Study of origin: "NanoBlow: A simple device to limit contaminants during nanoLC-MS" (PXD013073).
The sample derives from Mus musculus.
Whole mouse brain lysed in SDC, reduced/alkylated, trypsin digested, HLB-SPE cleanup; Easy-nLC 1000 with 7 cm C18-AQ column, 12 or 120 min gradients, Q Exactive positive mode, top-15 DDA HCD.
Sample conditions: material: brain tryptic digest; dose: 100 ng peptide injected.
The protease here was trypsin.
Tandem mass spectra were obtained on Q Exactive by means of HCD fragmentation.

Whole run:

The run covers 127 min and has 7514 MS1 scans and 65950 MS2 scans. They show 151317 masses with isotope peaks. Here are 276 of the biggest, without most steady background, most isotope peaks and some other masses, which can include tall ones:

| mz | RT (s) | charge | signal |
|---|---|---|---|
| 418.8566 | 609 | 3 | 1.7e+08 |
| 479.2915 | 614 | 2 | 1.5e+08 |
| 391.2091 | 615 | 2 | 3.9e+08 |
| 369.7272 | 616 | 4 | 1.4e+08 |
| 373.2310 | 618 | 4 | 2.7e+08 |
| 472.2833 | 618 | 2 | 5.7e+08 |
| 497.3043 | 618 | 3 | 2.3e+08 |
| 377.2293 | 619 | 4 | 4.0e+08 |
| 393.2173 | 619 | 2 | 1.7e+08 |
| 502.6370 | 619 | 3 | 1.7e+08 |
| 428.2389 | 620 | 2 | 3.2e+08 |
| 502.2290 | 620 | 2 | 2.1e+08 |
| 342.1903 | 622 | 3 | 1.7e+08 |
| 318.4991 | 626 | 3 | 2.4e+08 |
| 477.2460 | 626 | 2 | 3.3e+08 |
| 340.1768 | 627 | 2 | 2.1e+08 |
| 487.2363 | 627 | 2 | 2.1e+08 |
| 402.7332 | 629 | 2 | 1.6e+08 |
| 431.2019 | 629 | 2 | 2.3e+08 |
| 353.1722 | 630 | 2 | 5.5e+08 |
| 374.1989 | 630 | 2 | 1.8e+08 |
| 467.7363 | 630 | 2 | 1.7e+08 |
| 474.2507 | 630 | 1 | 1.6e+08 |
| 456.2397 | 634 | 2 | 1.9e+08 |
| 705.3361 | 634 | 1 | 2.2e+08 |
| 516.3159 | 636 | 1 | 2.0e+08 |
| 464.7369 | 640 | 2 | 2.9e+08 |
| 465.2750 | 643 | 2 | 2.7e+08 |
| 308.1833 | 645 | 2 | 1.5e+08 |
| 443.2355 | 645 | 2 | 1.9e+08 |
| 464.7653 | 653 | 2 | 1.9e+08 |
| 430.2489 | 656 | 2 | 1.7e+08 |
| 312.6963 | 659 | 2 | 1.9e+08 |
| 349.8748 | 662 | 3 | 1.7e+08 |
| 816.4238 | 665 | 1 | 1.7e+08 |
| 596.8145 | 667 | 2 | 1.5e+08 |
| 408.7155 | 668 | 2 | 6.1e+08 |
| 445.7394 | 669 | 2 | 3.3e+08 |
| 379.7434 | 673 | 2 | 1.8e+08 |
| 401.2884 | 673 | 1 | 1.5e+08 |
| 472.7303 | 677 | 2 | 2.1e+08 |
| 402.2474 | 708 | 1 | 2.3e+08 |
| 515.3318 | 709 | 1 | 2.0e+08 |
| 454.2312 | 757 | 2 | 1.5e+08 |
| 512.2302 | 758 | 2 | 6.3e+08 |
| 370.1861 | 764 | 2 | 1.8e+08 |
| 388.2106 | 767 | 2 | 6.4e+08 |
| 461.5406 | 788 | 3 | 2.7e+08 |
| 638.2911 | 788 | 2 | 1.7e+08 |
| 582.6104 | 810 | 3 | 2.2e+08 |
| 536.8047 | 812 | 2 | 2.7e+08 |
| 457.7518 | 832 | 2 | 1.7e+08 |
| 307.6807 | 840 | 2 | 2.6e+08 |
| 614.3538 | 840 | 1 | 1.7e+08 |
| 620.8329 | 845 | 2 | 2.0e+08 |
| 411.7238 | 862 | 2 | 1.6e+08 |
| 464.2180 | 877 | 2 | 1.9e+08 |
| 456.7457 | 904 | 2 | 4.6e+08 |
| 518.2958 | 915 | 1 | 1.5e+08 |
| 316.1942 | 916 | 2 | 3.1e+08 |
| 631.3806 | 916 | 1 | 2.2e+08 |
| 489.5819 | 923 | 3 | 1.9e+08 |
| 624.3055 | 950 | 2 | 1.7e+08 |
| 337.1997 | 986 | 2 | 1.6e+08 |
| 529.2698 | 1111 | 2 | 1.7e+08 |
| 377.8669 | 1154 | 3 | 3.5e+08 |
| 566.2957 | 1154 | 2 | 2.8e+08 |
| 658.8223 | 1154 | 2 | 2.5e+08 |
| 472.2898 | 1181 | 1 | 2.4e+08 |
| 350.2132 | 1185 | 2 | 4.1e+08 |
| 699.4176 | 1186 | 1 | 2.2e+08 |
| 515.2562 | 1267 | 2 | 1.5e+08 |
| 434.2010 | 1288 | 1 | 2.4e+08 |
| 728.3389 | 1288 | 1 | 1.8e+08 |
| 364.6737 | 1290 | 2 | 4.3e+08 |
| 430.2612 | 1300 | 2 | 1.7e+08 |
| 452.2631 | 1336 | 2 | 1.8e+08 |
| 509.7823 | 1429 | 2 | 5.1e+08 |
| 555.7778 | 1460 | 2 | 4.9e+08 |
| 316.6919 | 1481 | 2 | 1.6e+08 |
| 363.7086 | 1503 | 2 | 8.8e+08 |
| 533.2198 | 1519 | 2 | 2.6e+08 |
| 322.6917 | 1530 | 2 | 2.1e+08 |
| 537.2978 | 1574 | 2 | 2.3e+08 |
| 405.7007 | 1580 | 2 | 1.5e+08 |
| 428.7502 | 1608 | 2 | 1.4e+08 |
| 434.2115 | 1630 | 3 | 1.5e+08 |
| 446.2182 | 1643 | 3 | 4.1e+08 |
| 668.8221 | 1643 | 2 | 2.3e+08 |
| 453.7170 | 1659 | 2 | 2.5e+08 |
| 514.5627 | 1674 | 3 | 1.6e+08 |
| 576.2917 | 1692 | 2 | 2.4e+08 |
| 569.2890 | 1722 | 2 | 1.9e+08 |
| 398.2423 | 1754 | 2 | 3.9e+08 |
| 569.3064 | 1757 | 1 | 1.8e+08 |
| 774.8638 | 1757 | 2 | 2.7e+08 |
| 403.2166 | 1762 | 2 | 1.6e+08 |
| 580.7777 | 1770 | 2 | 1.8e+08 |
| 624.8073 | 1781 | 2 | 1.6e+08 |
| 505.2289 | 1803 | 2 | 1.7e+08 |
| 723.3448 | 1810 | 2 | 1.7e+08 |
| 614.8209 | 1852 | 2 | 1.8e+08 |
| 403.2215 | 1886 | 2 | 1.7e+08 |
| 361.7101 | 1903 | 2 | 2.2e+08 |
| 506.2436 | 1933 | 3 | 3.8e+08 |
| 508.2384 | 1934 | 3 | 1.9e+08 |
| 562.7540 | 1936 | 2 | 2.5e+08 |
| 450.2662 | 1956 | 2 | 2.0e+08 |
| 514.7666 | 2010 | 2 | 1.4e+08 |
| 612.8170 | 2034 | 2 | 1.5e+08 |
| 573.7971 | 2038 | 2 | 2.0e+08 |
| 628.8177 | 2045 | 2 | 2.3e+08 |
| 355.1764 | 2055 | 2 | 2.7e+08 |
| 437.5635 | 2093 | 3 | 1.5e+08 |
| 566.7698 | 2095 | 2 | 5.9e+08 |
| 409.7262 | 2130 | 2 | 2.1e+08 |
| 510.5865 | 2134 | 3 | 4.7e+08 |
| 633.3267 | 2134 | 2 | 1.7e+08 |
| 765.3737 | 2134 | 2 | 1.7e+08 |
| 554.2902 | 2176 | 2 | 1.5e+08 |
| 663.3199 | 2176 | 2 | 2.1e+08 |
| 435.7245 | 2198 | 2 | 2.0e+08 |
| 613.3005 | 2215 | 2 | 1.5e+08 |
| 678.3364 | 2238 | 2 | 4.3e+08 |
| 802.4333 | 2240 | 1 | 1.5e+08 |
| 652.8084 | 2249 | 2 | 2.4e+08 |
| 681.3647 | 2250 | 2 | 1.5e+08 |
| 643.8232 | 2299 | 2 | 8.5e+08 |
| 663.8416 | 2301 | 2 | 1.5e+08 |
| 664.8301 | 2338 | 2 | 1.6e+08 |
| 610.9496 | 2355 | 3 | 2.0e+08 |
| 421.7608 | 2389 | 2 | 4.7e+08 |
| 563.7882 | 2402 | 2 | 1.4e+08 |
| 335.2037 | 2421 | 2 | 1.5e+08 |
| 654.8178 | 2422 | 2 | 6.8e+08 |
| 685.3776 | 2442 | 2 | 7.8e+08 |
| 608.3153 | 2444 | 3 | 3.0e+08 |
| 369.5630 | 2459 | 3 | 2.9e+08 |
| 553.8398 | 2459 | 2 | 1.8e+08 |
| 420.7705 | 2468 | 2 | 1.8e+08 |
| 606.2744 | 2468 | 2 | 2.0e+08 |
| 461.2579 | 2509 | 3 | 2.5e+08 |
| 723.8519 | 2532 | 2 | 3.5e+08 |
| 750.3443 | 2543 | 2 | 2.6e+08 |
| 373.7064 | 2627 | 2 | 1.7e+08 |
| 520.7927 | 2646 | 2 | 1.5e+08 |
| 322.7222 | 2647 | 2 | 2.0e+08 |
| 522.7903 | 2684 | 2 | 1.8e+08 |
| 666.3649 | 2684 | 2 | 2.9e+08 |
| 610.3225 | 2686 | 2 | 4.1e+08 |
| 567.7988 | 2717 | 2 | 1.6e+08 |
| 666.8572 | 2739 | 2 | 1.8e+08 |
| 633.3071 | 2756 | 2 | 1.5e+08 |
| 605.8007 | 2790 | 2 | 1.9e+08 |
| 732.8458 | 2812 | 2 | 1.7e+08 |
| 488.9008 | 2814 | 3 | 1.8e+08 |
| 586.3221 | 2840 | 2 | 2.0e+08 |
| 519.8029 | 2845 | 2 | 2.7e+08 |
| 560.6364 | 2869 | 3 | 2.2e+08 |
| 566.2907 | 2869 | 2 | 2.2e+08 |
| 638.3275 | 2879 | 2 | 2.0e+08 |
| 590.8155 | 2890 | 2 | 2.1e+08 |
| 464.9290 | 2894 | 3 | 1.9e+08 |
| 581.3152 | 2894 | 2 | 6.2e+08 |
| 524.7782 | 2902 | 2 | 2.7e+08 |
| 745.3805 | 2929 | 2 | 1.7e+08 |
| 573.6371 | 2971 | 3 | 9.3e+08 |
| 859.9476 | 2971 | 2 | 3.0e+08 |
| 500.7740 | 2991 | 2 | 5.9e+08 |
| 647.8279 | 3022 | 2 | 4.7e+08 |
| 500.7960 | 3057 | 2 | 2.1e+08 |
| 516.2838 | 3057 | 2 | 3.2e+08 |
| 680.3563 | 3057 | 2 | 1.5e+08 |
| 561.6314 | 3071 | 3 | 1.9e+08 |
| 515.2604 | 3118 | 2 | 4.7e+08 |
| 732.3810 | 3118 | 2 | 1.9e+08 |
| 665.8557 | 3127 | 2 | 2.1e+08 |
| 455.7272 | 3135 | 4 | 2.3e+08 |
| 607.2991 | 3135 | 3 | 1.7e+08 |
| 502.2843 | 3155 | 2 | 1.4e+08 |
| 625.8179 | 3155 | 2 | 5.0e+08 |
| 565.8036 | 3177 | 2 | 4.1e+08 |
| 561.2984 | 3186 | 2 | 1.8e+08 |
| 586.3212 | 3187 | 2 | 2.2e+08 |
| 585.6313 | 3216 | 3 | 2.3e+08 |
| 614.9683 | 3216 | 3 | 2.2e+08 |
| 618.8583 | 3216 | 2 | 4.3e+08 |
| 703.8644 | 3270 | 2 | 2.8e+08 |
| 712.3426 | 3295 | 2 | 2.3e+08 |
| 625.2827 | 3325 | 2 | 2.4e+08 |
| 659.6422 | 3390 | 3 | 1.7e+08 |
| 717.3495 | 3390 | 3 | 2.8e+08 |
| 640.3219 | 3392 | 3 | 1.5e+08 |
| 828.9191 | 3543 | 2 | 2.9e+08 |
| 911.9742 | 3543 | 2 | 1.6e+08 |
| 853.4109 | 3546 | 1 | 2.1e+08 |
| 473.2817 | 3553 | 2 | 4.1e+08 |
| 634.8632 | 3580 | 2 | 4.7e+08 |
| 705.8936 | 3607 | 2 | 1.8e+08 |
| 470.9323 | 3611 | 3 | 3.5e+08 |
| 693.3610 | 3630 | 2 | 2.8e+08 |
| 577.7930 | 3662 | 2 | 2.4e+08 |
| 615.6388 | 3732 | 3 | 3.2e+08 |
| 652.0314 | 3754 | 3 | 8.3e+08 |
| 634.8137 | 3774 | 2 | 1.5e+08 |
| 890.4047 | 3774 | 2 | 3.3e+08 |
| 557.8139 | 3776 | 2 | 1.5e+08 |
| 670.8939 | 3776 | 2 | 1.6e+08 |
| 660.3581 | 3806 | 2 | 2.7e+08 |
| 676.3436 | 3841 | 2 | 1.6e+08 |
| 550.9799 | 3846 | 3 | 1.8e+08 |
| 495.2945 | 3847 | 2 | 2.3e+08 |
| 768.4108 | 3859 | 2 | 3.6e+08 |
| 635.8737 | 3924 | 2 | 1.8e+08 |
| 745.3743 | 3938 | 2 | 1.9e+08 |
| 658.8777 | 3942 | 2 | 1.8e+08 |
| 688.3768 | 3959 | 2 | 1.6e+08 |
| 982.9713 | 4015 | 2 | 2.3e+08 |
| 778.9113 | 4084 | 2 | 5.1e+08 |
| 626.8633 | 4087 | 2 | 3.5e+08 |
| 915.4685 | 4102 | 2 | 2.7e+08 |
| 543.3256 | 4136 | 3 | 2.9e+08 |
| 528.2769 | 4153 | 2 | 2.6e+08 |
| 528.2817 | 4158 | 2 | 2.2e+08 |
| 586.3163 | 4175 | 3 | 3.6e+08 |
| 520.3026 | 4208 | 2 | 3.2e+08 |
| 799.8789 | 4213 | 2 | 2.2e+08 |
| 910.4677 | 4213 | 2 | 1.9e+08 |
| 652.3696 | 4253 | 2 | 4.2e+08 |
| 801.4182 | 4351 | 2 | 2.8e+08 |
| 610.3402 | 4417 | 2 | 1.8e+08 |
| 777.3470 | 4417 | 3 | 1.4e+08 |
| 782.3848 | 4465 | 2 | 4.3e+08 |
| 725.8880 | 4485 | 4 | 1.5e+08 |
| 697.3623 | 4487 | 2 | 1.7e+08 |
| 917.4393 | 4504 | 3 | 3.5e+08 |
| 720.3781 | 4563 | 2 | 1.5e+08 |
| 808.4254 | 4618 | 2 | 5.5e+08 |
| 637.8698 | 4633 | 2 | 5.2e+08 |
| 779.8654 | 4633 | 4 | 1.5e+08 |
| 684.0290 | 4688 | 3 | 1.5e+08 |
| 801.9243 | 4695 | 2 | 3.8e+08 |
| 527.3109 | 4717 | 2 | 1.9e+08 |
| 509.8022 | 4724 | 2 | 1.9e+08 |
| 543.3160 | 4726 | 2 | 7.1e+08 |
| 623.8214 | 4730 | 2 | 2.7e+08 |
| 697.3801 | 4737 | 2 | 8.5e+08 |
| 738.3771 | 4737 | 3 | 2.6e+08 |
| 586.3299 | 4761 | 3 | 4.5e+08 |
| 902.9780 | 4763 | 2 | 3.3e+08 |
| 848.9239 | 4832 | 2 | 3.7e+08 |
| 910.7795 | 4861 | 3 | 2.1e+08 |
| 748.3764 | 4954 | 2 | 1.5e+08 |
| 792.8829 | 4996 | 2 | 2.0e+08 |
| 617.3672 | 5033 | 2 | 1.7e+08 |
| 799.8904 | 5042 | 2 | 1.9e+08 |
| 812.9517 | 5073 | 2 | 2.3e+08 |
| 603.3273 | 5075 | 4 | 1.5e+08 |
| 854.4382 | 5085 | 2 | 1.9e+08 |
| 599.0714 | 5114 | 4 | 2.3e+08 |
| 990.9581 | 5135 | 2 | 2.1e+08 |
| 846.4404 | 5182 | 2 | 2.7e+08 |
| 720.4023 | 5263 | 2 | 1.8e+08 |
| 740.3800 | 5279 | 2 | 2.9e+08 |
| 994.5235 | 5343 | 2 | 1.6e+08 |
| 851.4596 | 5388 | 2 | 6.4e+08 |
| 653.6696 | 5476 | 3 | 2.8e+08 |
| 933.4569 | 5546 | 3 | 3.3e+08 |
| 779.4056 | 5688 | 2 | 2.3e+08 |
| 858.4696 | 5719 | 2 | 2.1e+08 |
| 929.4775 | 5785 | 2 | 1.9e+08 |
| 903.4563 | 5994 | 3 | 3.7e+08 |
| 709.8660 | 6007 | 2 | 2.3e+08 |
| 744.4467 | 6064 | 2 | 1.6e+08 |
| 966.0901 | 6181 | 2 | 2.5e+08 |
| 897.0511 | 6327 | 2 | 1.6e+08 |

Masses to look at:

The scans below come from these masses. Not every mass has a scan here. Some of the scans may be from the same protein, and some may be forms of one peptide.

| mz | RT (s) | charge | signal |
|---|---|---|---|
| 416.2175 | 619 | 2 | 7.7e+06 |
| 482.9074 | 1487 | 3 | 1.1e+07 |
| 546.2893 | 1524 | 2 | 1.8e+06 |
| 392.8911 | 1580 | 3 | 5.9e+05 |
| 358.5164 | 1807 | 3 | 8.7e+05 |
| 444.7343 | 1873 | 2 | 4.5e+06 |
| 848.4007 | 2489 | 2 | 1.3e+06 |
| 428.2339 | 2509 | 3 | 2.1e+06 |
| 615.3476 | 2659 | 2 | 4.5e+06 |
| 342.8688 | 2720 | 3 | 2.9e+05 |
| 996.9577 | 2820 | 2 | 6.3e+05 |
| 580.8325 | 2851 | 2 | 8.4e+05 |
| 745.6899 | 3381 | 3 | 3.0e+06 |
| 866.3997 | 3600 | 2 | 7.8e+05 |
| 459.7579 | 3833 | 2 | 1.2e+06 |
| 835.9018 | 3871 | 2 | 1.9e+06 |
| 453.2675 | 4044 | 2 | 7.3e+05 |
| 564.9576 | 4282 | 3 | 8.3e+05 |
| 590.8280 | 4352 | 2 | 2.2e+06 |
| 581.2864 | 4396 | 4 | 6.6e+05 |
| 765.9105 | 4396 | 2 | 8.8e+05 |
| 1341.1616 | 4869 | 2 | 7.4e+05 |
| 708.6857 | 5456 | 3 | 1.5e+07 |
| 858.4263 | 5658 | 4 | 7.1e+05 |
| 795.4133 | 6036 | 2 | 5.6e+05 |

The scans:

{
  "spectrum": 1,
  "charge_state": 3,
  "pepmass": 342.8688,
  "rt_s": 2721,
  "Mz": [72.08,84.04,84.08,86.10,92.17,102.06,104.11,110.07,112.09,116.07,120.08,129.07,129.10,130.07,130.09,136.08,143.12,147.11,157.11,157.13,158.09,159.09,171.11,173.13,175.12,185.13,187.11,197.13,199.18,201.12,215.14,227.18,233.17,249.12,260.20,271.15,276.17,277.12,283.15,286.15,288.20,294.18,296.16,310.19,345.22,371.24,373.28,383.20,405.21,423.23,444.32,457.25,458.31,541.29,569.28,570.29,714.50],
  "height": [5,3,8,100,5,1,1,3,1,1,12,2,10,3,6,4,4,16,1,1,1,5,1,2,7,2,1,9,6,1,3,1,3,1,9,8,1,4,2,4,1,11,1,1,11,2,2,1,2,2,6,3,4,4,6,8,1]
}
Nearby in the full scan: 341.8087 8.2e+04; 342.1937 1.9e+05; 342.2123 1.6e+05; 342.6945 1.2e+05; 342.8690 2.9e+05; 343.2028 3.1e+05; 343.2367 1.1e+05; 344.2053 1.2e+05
Peak annotations:
y_1	175.12
y_2	288.20
y_3	345.22
y_4	458.31
b_2	286.15
b_3	383.20
b_4	569.28
y_1-H2O	157.11
y_1-NH3	158.09
a_4	541.29
int. IG-CO	143.12
int. IG	171.11
imm E-H2O	84.04
imm L/I	86.10
imm E	102.06
imm R-NH3	112.09
imm W	159.09
Possible identities:
1. REPWIGLR (0.99)
Protein: C-type lectin domain family 2 member L (Clec2l, P0C7M9)

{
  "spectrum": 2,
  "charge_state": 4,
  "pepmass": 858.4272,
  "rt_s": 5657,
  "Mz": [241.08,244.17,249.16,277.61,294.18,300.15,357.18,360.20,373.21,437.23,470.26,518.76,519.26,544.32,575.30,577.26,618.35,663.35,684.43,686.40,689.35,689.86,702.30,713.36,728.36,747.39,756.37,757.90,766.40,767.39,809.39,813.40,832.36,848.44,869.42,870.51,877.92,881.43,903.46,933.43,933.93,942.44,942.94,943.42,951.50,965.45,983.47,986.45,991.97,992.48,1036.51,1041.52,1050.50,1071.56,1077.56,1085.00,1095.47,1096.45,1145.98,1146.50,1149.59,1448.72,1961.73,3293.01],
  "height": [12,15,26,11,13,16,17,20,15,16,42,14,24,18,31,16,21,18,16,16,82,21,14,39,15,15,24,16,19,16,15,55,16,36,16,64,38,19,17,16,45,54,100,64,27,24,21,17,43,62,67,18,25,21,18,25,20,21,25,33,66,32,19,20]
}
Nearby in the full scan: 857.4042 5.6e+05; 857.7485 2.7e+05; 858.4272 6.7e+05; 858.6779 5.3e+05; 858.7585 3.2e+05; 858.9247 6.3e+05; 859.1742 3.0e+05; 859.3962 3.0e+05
Peak annotations:
y_3	360.20
y_5	544.32
y_7	686.40
y_9	951.50
y_12^2	663.35
y_14^2	756.37
y_15^2	813.40
y_16^2	877.92
y_17^2	942.44
y_18^2	991.97
y_20^2	1085.00
b_6	713.36
b_6^2	357.18
b_9	1036.51
b_9^2	518.76
b_10	1149.59
b_10^2	575.30
b_12^2	689.35
b_13	1448.72
b_16^2	903.46
y_16-NH3^2	869.42
y_17-H2O^2	933.43
y_17-NH3^2	933.93
y_18-NH3^2	983.47
a_2	249.16
int. LDA	300.15
y_18^2 13C	992.48
Possible identities:
1. YLLDHAPPEILDAVEENGETC[+57.0215]LHQAAALGQR (0.99)
Protein: Diacylglycerol kinase zeta (Dgkz, Q80UP3)

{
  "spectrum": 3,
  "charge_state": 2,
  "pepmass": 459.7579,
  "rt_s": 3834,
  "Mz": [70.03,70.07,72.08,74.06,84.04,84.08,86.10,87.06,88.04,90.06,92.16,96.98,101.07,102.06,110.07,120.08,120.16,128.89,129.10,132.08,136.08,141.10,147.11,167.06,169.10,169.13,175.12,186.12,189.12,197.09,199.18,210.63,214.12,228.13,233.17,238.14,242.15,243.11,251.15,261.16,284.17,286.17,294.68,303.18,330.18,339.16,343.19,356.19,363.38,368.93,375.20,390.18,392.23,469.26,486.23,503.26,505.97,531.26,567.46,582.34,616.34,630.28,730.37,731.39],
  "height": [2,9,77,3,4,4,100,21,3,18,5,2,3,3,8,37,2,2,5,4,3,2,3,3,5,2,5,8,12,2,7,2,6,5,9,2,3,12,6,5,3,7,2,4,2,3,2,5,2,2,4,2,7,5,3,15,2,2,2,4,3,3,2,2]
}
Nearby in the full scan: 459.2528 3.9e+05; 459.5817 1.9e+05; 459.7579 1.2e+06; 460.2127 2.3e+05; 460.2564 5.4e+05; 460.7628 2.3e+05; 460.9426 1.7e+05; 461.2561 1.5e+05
Peak annotations:
y_1	90.06
y_2	189.12
b_2	261.16
b_3	375.20
b_4	503.26
b_5	616.34
b_4-NH3	486.23
a_2	233.17
int. NV-CO	186.12
int. NV	214.12
int. IN	228.13
int. QI	242.15
int. NQ	243.11
int. NQI	356.19
int. FNQ	390.18
imm V	72.08
imm Q-NH3	84.04
imm L/I	86.10
imm N	87.06
imm Q	101.07
imm F	120.08
Possible identities:
1. LFNQINVA (0.98)
Protein: COP9 signalosome complex subunit 5 (Cops5, O35864)

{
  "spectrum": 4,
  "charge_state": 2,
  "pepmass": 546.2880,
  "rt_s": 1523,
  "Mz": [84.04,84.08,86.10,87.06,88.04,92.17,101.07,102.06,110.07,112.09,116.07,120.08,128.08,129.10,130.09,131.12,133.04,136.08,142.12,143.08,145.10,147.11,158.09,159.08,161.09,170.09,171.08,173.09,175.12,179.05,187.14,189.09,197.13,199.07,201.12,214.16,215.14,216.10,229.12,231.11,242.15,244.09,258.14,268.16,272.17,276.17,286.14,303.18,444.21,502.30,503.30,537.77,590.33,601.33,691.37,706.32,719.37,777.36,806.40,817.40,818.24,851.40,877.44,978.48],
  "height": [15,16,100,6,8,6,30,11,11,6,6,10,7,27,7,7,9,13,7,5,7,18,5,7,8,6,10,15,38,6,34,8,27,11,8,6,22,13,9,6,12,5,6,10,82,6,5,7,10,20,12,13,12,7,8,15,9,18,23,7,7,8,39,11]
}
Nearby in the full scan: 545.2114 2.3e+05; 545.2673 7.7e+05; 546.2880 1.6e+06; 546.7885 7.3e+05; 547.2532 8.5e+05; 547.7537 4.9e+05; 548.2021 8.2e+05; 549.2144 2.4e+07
Peak annotations:
y_1	175.12
y_2	303.18
y_4	503.30
y_5	590.33
y_6	719.37
y_7	806.40
y_8	877.44
y_9	978.48
b_2	215.14
y_1-NH3	158.09
b_2-H2O	197.13
b_3-H2O	268.16
a_2	187.14
precursor-NH3^2	537.77
imm E-H2O	84.04
imm L/I	86.10
imm Q	101.07
imm E	102.06
imm R-NH3	112.09
Possible identities:
1. LTASESSLQR (0.99)
Protein: Early endosome antigen 1 (Eea1, Q8BL66)

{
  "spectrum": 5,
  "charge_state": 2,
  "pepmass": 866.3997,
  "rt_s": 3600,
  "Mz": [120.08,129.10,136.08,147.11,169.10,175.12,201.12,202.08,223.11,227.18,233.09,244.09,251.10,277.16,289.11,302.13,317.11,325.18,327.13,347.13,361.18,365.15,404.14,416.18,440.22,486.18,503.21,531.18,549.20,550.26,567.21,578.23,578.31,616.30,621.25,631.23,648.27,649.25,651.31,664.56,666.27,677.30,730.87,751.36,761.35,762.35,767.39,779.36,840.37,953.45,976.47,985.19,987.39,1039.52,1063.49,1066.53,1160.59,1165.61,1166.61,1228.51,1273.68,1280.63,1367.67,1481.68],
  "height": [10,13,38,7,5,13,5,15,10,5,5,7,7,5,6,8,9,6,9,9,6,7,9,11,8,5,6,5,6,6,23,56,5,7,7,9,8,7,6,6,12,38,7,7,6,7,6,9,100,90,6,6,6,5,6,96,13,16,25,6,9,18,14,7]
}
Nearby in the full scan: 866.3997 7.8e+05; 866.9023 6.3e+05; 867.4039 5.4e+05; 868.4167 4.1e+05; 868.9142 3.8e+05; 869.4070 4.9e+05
Peak annotations:
y_1	175.12
y_3	361.18
y_5	578.23
y_6	677.30
y_7	840.37
y_8	953.45
y_9	1066.53
y_10	1165.61
y_11	1280.63
y_12	1367.67
b_2	251.10
b_3	365.15
b_5	567.21
b_6	666.27
b_7	779.36
y_4-H2O	503.21
b_2-H2O	233.09
b_3-H2O	347.13
b_5-H2O	549.20
b_6-H2O	648.27
b_6-NH3	649.25
b_7-H2O	761.35
b_7-NH3	762.35
a_2	223.11
a_7	751.36
int. SN	202.08
int. II	227.18
int. IY	277.16
int. SNS	289.11
int. SDV	302.13
int. NSD	317.11
int. SNSD	404.14
int. NSDV	416.18
imm Y	136.08
Possible identities:
1. YSNSDVIIYVGC[+57.0215]GER (0.90)
Protein: V-type proton ATPase catalytic subunit A (Atp6v1a, P50516)

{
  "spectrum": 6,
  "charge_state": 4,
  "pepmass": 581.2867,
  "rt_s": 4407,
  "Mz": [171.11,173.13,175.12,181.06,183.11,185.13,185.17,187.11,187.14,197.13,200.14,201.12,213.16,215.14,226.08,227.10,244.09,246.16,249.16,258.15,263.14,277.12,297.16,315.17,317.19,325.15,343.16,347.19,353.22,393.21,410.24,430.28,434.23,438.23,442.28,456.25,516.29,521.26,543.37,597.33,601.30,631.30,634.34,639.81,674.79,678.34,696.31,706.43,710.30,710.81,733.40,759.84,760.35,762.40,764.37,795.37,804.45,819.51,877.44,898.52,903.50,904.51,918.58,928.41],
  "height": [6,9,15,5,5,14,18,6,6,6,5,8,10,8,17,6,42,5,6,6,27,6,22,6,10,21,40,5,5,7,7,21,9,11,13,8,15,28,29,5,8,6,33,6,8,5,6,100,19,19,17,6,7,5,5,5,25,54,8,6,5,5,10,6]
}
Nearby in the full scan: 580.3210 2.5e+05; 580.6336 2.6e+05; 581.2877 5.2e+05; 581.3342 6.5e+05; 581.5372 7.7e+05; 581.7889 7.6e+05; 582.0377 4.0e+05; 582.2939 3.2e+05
Peak annotations:
y_3	347.19
y_4	434.23
y_5	521.26
y_6	634.34
y_7	733.40
y_8	804.45
y_11^2	516.29
b_7	928.41
b_11^2	674.79
b_12^2	710.30
b_13^2	759.84
b_14^2	795.37
b_16^3	601.30
y_2-H2O	258.15
int. SGAV	315.17
b_12^2 13C	710.81
Possible identities:
1. HKEEC[+57.0215]LMFESGAVAVLSSAEK (0.99)
Protein: Synaptojanin-1 (Synj1, Q8CHC4)

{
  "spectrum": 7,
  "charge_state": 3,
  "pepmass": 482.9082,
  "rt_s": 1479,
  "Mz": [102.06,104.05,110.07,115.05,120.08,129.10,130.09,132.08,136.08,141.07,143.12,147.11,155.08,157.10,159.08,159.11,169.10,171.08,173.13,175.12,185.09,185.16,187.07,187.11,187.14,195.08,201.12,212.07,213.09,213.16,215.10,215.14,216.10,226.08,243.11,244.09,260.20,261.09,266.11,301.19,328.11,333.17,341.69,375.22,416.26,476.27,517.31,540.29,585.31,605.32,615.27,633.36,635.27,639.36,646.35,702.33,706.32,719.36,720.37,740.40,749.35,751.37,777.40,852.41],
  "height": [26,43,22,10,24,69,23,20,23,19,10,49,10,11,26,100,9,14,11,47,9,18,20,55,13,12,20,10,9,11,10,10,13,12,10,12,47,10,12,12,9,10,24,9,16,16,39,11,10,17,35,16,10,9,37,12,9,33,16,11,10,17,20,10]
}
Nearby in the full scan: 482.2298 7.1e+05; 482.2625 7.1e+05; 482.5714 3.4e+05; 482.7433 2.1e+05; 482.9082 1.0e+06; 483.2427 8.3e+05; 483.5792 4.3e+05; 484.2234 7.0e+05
Peak annotations:
y_1	147.11
y_2	260.20
y_3	375.22
y_4	476.27
y_5	605.32
y_6	719.36
b_2	243.11
b_5	615.27
y_1-H2O	129.10
y_1-NH3	130.09
y_6-NH3	702.33
b_2-NH3	226.08
imm E	102.06
Possible identities:
1. NQKDEINETDLK (0.99)
Protein: Amino acid transporter heavy chain SLC3A2 (Slc3a2, P10852)

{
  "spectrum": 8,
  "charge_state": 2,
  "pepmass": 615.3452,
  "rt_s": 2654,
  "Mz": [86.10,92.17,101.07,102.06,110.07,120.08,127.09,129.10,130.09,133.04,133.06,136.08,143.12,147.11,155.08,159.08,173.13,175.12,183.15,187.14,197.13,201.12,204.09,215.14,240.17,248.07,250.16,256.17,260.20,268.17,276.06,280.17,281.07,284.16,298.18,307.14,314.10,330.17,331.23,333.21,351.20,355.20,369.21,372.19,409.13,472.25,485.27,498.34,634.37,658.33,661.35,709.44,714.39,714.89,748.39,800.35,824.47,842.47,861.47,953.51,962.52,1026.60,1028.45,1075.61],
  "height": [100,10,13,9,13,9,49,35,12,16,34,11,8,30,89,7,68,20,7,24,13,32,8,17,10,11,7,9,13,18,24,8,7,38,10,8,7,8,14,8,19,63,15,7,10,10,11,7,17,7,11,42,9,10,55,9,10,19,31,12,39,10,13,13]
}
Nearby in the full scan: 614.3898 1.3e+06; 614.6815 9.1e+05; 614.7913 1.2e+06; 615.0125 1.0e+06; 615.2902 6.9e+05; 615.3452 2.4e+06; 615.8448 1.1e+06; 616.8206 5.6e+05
Peak annotations:
y_1	147.11
y_3	333.21
y_6	661.35
y_7	748.39
y_8	861.47
y_9	962.52
y_10	1075.61
b_2	155.08
b_3	268.17
b_4	369.21
y_1-H2O	129.10
y_1-NH3	130.09
b_3-H2O	250.16
b_4-H2O	351.20
a_2	127.09
a_3	240.17
imm L/I	86.10
imm Q	101.07
imm E	102.06
Possible identities:
1. GPLTISAQESVK (0.99)
Protein: Intersectin-1 (Itsn1, Q9Z0R4)

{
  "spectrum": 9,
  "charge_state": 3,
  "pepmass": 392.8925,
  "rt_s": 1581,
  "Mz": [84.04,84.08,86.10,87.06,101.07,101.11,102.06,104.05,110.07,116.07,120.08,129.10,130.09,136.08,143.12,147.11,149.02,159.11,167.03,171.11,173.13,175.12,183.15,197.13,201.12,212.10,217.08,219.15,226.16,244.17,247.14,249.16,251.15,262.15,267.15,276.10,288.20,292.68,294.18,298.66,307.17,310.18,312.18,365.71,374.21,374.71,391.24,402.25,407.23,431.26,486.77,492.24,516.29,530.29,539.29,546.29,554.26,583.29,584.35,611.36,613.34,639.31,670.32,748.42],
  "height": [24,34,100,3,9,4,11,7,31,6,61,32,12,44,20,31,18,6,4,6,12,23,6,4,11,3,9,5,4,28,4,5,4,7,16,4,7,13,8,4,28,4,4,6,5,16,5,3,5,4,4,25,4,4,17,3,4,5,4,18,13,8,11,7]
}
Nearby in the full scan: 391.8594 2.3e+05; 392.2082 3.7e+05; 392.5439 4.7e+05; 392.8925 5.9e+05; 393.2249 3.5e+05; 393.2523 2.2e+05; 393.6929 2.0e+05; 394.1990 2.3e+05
Peak annotations:
y_1	175.12
y_2	312.18
y_5	611.36
y_6	748.42
y_6^2	374.71
y_7^2	431.26
y_9^2	539.29
y_6-H2O^2	365.71
y_8-H2O^2	486.77
y_9-H2O^2	530.29
a_2	159.11
imm E-H2O	84.04
imm L/I	86.10
imm E	102.06
imm H	110.07
Possible identities:
1. VSEIHSLVHR (0.99)
Protein: Rho GTPase-activating protein 26 (Arhgap26, Q6ZQ82)

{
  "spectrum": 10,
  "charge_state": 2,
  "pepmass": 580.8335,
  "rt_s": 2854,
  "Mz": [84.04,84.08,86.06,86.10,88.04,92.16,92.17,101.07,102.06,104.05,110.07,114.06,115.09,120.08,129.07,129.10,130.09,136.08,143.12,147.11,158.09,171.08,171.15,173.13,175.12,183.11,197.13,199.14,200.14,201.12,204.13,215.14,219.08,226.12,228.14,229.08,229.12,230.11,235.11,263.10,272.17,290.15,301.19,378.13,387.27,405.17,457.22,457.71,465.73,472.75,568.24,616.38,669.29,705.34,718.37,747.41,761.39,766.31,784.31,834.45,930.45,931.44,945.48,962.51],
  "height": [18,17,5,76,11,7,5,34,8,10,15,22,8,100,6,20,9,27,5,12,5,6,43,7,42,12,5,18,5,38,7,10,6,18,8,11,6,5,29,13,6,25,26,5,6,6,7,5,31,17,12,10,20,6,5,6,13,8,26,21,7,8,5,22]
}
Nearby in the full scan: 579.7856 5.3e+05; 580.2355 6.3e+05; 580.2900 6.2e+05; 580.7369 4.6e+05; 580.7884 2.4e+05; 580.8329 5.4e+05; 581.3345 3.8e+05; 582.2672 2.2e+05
Peak annotations:
y_1	175.12
y_3	387.27
y_5	616.38
y_6	747.41
y_7	834.45
y_8	962.51
b_2	199.14
y_1-NH3	158.09
y_8-NH3	945.48
y_8-H2O^2	472.75
a_2	171.15
imm Q-NH3	84.04
imm L/I	86.10
imm Q	101.07
imm M	104.05
Possible identities:
1. VVQSMTQLVR (0.99)
Protein: (E3-independent) E2 ubiquitin-conjugating enzyme UBE2O (Ube2o, Q6ZPJ3)

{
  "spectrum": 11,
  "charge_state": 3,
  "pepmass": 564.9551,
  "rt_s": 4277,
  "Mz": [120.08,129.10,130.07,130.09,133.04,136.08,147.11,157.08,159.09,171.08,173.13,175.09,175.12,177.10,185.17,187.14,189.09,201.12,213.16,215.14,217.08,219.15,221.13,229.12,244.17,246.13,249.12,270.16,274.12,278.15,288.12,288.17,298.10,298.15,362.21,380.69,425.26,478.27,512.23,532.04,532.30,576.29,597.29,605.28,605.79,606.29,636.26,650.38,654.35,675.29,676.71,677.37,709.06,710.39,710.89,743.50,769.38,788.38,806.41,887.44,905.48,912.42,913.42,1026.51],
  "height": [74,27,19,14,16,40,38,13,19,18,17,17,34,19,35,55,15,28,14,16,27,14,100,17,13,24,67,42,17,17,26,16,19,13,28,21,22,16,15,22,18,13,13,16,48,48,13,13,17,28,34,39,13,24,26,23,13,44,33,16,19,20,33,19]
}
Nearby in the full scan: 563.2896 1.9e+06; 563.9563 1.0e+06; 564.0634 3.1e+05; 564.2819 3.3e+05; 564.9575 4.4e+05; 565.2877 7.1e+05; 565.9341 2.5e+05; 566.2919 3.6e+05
Peak annotations:
y_1	147.11
y_2	278.15
y_4	478.27
y_7	677.37
y_8	806.41
y_9	905.48
b_2	215.14
b_4	512.23
b_5	675.29
b_6	788.38
b_7	887.44
y_1-H2O	129.10
y_1-NH3	130.09
a_2	187.14
imm C(cam)	133.04
imm Y	136.08
Possible identities:
1. TIC[+57.0215]HYIVEAGASLMK (0.99)
Protein: Diacylglycerol kinase zeta (Dgkz, Q80UP3)

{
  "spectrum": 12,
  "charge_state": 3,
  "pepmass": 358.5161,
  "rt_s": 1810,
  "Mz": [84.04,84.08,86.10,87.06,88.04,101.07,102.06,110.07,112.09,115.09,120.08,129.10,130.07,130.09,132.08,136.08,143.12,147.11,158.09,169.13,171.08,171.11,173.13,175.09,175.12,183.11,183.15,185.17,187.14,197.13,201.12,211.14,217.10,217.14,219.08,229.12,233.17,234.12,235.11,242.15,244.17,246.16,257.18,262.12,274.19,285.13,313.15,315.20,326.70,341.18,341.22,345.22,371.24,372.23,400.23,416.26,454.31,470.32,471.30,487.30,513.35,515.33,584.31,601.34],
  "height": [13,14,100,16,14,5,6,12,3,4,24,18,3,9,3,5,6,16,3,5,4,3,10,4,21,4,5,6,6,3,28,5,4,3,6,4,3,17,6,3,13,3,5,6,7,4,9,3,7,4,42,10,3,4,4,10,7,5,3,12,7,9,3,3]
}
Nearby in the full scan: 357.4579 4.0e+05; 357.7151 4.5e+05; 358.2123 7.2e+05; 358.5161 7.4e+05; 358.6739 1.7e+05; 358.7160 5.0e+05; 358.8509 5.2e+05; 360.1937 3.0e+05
Peak annotations:
y_1	175.12
y_2	274.19
y_3	345.22
y_4	416.26
y_5	515.33
y_6^2	326.70
y_7^2	400.23
y_1-NH3	158.09
a_1	87.06
int. VAA	242.15
int. VAAV	341.22
imm H	110.07
imm R-NH3	112.09
imm F	120.08
Possible identities:
1. NC[+57.0215]FHVAAVR (0.99)
Protein: N-terminal EF-hand calcium-binding protein 2 (Necab2, Q91ZP9)

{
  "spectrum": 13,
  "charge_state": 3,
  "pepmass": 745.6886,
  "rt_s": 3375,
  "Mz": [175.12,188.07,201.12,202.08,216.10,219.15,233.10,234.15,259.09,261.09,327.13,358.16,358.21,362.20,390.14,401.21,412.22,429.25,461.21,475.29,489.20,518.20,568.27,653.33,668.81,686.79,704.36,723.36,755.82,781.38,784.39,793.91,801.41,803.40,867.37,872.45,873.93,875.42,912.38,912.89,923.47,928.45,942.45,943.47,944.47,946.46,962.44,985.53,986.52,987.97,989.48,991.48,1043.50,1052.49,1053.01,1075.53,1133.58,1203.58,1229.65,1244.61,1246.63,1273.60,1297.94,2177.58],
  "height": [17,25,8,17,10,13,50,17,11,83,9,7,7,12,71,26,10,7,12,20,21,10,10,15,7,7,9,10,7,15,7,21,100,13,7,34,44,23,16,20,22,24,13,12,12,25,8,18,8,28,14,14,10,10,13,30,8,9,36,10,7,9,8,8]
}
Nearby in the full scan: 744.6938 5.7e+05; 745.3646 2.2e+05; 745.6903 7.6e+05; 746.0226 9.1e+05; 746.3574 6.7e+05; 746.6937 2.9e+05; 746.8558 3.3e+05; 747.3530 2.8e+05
Peak annotations:
y_2	234.15
y_3	362.20
y_4	475.29
y_6	704.36
y_7	801.41
y_7^2	401.21
y_8	872.45
y_9	985.53
y_11	1229.65
y_15^2	793.91
y_16^2	873.93
y_17^2	923.47
y_18^2	987.97
b_2	261.09
b_3	390.14
b_4	489.20
y_7-NH3	784.39
y_19-H2O^2	1043.50
a_2	233.10
a_4	461.21
int. QS	216.10
int. EE	259.09
int. PND	327.13
int. EEV	358.16
int. PFL	358.21
int. PFLA	429.25
Possible identities:
1. MEEVC[+57.0215]GGDKPFLAPNDLQSK (0.99)
Protein: Atlastin-1 (Atl1, Q8BH66)

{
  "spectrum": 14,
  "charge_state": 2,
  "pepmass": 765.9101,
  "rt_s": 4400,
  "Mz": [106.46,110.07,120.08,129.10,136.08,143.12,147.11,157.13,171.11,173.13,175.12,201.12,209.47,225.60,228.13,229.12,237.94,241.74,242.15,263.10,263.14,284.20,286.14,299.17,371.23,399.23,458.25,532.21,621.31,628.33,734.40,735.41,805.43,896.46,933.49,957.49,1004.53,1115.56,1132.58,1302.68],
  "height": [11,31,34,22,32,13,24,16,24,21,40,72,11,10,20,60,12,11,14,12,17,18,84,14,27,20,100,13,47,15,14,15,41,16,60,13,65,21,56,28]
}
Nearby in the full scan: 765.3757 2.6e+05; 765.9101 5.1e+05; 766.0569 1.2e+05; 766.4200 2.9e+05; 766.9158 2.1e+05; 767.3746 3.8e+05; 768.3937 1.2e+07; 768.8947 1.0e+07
Peak annotations:
y_1	175.12
y_3	458.25
y_4	621.31
y_5	734.40
y_6	805.43
y_7	933.49
y_8	1004.53
y_9	1132.58
y_11	1302.68
b_2	229.12
b_3	286.14
b_4	399.23
y_9-NH3	1115.56
a_2	201.12
a_4	371.23
int. GL-CO	143.12
int. GL	171.11
int. LQ	242.15
int. GLQ	299.17
imm Y	136.08
Possible identities:
1. VEGLQAQALYPWR (0.99)
Protein: Intersectin-1 (Itsn1, Q9Z0R4)

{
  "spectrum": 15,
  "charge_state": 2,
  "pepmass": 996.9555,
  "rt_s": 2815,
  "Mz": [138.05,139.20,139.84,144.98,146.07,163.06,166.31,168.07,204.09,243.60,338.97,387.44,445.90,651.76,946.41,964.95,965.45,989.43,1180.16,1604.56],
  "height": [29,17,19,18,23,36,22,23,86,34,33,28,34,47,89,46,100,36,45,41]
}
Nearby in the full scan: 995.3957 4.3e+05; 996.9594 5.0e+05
Peak annotations: -
Possible identities: unknown

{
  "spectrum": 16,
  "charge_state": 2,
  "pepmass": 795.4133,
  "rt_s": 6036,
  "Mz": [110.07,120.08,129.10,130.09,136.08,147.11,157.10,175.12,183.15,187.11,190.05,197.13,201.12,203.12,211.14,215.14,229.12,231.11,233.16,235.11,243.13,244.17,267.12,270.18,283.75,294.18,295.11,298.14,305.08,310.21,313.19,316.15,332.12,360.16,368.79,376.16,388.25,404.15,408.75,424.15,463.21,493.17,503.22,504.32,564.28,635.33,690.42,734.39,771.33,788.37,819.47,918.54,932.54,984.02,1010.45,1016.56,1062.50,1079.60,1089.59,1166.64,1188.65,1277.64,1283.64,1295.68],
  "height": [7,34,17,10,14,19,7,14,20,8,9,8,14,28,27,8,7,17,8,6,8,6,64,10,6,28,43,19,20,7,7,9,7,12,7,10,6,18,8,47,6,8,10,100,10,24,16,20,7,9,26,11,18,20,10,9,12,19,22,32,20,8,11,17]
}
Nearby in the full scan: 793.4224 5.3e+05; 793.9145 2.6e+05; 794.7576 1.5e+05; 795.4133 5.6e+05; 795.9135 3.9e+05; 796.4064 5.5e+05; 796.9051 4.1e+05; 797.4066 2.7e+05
Peak annotations:
y_1	147.11
y_2	294.18
y_4	504.32
y_6	690.42
y_7	819.47
y_8	932.54
y_9	1079.60
y_10	1166.64
y_11	1295.68
b_2	295.11
b_3	424.15
b_6	771.33
y_1-H2O	129.10
y_1-NH3	130.09
b_2-CH4SO	231.11
b_3-CH4SO	360.16
b_4-H2O	493.17
a_2	267.12
int. PL-CO	183.15
int. SV	187.11
int. VP	197.13
int. PL	211.14
int. IE-CO	215.14
int. SF	235.11
int. IE	243.13
int. ESV-H2O	298.14
int. VPL	310.21
int. ESV	316.15
imm F	120.08
Possible identities:
1. M[+15.9949]FESFIESVPLFK (0.90)
Protein: cAMP-dependent protein kinase type II-alpha regulatory subunit (Prkar2a, P12367)

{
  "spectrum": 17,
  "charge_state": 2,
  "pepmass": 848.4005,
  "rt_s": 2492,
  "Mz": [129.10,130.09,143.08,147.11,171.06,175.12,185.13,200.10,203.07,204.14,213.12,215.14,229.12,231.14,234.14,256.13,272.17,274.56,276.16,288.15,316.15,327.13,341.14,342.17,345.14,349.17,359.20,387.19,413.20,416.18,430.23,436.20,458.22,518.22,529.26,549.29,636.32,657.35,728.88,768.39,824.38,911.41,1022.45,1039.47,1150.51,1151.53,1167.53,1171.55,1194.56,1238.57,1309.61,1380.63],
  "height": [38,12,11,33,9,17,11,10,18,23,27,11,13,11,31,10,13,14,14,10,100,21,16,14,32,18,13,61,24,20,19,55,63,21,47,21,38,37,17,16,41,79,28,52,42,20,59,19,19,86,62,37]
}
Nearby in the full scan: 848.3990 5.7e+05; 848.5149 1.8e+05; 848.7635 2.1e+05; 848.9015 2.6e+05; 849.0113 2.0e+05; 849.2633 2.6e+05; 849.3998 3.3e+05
Peak annotations:
y_1	147.11
y_2	234.14
y_3	349.17
y_4	436.20
y_5	549.29
y_6	636.32
y_8	824.38
y_9	911.41
y_10	1039.47
y_11	1167.53
y_12	1238.57
y_13	1309.61
y_14	1380.63
b_2	203.07
b_3	316.15
b_4	387.19
b_5	458.22
b_6	529.26
y_1-H2O	129.10
y_1-NH3	130.09
y_10-NH3	1022.45
y_11-NH3	1150.51
a_3	288.15
a_4	359.20
a_5	430.23
int. AA	143.08
int. IA	185.13
int. AQ	200.10
int. DI	229.12
int. AAAQ	342.17
Possible identities:
1. SDIAAAQQSGMSLSN[+0.9840]SK (0.98)
Protein: Septin 8 (Septin8, B1AQZ0)

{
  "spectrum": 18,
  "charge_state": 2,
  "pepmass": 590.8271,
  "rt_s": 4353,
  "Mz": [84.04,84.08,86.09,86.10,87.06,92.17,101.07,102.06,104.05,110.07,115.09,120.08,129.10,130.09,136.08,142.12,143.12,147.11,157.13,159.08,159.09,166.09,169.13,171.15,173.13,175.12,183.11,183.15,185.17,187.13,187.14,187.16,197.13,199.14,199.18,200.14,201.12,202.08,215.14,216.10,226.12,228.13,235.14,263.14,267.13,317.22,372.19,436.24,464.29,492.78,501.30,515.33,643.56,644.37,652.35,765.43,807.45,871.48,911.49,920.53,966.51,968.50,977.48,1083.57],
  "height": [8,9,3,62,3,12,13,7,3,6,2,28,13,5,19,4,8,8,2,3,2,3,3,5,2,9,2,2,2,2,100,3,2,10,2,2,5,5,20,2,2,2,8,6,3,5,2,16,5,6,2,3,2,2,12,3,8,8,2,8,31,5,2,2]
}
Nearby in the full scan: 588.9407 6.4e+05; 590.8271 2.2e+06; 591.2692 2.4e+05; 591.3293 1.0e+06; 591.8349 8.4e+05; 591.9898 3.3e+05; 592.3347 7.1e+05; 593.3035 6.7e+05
Peak annotations:
y_1	147.11
y_3	317.22
y_4	464.29
y_6	652.35
y_7	765.43
y_9	966.51
b_2	215.14
y_1-H2O	129.10
y_1-NH3	130.09
b_2-H2O	197.13
a_2	187.14
int. IS-CO	173.13
int. IS-H2O	183.11
int. NL-CO	200.14
int. IS	201.12
int. SN	202.08
int. NL	228.13
int. SNLG	372.19
imm K-NH3	84.08
imm L/I	86.10
imm N	87.06
imm M	104.05
imm F	120.08
Possible identities:
1. TISNLGMFGIK (0.99)
Protein: Dihydrolipoyllysine-residue acetyltransferase component of pyruvate dehydrogenase complex, mitochondrial (Dlat, Q8BMF4)

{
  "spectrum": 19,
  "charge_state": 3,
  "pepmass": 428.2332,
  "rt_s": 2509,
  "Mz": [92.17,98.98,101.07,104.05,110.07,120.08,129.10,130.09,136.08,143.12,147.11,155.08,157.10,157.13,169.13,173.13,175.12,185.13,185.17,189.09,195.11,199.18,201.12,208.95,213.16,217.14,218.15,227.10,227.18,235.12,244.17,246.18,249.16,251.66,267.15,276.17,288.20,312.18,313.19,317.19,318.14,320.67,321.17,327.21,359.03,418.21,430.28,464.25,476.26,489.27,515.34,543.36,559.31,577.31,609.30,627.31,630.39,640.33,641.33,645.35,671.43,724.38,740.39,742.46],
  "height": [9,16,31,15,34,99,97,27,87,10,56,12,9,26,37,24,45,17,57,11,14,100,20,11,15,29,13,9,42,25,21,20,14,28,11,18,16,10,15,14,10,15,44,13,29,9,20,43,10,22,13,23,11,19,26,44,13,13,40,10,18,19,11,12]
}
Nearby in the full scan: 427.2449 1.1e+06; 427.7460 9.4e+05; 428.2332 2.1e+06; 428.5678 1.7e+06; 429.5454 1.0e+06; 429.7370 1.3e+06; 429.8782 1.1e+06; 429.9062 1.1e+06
Peak annotations:
y_1	147.11
b_2	157.10
y_1-NH3	130.09
a_2	129.10
imm H	110.07
imm Y	136.08
Possible identities:
1. GVPHLYPEGVSK (0.60)
2. something unlisted (0.40)
Protein: Protein TANC1 (Tanc1, Q0VGY8), if the peptide is right

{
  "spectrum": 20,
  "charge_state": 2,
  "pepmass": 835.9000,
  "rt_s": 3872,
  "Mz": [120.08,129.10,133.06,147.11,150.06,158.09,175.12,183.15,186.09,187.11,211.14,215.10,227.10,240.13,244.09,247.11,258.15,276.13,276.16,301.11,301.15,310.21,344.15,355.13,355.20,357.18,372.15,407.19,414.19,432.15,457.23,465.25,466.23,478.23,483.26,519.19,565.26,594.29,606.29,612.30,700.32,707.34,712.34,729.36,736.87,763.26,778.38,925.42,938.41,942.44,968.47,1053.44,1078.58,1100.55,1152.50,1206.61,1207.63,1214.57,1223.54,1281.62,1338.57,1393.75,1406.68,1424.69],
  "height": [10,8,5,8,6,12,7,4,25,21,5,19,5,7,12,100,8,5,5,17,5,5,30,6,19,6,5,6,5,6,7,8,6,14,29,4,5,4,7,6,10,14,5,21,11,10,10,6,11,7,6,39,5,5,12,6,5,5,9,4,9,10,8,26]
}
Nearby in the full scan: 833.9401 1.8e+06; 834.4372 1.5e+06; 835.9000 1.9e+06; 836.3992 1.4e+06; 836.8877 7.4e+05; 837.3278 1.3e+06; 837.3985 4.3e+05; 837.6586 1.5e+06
Peak annotations:
y_1	150.06
y_2	247.11
y_6	729.36
y_10	1214.57
b_2	215.10
b_3	344.15
b_4	457.23
b_6	700.32
b_8	942.44
b_12	1424.69
y_6-NH3	712.34
b_8-NH3	925.42
b_12-H2O	1406.68
a_2	187.11
int. PEK	355.20
int. ELN	357.18
int. PEKQ	483.26
Possible identities:
1. DVELNELEPEKQPM (0.99)
Protein: Amino acid transporter heavy chain SLC3A2 (Slc3a2, P10852)

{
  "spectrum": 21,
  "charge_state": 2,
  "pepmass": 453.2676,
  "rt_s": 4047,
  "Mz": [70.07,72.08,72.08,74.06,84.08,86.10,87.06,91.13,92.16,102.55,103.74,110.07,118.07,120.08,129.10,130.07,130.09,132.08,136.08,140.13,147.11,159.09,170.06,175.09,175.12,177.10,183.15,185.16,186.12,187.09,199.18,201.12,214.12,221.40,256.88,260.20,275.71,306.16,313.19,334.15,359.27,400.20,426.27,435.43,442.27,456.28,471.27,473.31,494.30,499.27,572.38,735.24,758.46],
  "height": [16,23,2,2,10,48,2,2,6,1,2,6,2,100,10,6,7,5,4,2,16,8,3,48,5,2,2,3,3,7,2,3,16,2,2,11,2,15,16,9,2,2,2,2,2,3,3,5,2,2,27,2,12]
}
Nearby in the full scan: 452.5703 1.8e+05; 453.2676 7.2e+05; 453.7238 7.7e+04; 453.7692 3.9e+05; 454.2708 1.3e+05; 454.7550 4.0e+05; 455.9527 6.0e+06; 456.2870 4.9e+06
Peak annotations:
y_1	147.11
y_2	260.20
y_3	359.27
y_4	473.31
y_5	572.38
y_6	758.46
b_2	334.15
y_1-H2O	129.10
y_1-NH3	130.09
y_4-NH3	456.28
a_2	306.16
int. VN-CO	186.12
int. VN	214.12
int. VNV	313.19
int. WVN	400.20
int. VNVI	426.27
int. WVNV	499.27
imm V	72.08
imm K-NH3	84.08
imm L/I	86.10
imm N	87.06
imm F	120.08
imm W	159.09
Possible identities:
1. FWVNVIK (0.98)
Protein: Plexin-A1 (Plxna1, P70206) (or a close relative)

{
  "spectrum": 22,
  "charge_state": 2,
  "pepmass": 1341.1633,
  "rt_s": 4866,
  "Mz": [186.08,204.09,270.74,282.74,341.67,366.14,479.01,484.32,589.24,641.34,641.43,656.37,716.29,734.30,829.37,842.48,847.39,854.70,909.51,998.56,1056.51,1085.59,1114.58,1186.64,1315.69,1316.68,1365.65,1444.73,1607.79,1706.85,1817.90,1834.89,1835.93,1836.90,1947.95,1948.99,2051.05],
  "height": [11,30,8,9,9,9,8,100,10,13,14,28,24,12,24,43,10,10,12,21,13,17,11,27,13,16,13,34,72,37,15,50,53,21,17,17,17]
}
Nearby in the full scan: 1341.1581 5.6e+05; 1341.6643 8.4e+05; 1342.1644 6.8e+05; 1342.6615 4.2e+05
Peak annotations:
y_4	484.32
y_6	656.37
y_8	842.48
y_10	998.56
y_11	1085.59
y_12	1186.64
y_13	1315.69
y_14	1444.73
y_15	1607.79
y_16	1706.85
y_17	1834.89
b_7	734.30
b_8	847.39
y_17-NH3	1817.90
b_7-H2O	716.29
b_8-H2O	829.37
b_10-H2O	1056.51
Possible identities:
1. LEGDM[+15.9949]ATIQVYEETSGVSVGDPVLR (0.99)
Protein: V-type proton ATPase catalytic subunit A (Atp6v1a, P50516)

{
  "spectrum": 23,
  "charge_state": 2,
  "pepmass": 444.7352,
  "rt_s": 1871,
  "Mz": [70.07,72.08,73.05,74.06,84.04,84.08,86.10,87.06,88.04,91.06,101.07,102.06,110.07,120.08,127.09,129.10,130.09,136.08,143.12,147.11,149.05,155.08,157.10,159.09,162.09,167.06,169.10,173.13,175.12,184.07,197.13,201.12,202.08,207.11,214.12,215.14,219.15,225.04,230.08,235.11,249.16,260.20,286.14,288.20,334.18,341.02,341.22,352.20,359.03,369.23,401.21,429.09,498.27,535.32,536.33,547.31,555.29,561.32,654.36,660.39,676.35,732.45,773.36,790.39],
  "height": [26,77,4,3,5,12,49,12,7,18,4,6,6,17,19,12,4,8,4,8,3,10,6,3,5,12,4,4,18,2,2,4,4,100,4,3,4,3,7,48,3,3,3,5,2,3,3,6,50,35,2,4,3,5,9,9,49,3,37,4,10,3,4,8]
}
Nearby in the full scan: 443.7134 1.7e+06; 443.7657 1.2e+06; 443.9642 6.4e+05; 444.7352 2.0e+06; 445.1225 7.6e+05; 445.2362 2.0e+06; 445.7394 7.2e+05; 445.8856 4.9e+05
Peak annotations:
y_1	175.12
y_3	369.23
y_4	498.27
y_5	555.29
y_6	654.36
y_7^2	401.21
b_2	235.11
b_3	334.18
y_3-NH3	352.20
a_2	207.11
int. VG-CO	129.10
int. VG	157.10
int. VGE	286.14
imm P	70.07
imm V	72.08
imm E-H2O	84.04
imm E	102.06
imm F	120.08
Possible identities:
1. SFVGEPPR (0.99)
Protein: Intercellular adhesion molecule 5 (Icam5, Q60625)

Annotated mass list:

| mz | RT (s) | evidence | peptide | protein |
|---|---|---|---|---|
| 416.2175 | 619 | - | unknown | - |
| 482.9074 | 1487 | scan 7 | NQKDEINETDLK | Slc3a2 |
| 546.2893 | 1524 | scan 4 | LTASESSLQR | Eea1 |
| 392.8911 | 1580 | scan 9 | VSEIHSLVHR | Arhgap26 |
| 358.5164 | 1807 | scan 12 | NC[+57.0215]FHVAAVR | Necab2 |
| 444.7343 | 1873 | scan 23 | SFVGEPPR | Icam5 |
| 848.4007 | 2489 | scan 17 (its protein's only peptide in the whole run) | SDIAAAQQSGMSLSN[+0.9840]SK | Septin8 (rests on one peptide) |
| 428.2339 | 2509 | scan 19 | GVPHLYPEGVSK (uncertain) | Tanc1, if the peptide is right |
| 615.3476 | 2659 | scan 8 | GPLTISAQESVK | Itsn1 |
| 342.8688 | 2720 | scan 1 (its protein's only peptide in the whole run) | REPWIGLR | Clec2l (rests on one peptide) |
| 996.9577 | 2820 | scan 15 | unknown | - |
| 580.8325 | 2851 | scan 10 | VVQSMTQLVR | Ube2o |
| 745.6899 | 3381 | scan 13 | MEEVC[+57.0215]GGDKPFLAPNDLQSK | Atl1 |
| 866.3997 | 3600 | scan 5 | YSNSDVIIYVGC[+57.0215]GER | Atp6v1a |
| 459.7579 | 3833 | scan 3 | LFNQINVA | Cops5 |
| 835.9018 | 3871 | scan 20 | DVELNELEPEKQPM | Slc3a2 |
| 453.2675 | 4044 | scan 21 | FWVNVIK | Plxna1 (or a close relative) |
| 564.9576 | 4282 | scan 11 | TIC[+57.0215]HYIVEAGASLMK | Dgkz |
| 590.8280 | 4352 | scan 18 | TISNLGMFGIK | Dlat |
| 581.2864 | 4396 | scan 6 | HKEEC[+57.0215]LMFESGAVAVLSSAEK | Synj1 |
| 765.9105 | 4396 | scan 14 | VEGLQAQALYPWR | Itsn1 |
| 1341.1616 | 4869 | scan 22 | LEGDM[+15.9949]ATIQVYEETSGVSVGDPVLR | Atp6v1a |
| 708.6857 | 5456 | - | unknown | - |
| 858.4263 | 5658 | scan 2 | YLLDHAPPEILDAVEENGETC[+57.0215]LHQAAALGQR | Dgkz |
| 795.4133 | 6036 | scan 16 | M[+15.9949]FESFIESVPLFK | Prkar2a |

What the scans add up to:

- Scans 2 and 11: 2 peptides of Diacylglycerol kinase zeta (Dgkz, Q80UP3). These scans cover residues 842-887 of its 929 residues.
- Scans 5 and 22: 2 peptides of V-type proton ATPase catalytic subunit A (Atp6v1a, P50516). These scans cover residues 57-81 and 266-280 of its 617 residues.
- Scans 7 and 20: 2 peptides of Amino acid transporter heavy chain SLC3A2 (Slc3a2, P10852). These scans cover residues 11-24 and 160-171 of its 526 residues.
- Scans 8 and 14: 2 peptides of Intersectin-1 (Itsn1, Q9Z0R4). These scans cover residues 728-739 and 906-918 of its 1714 residues.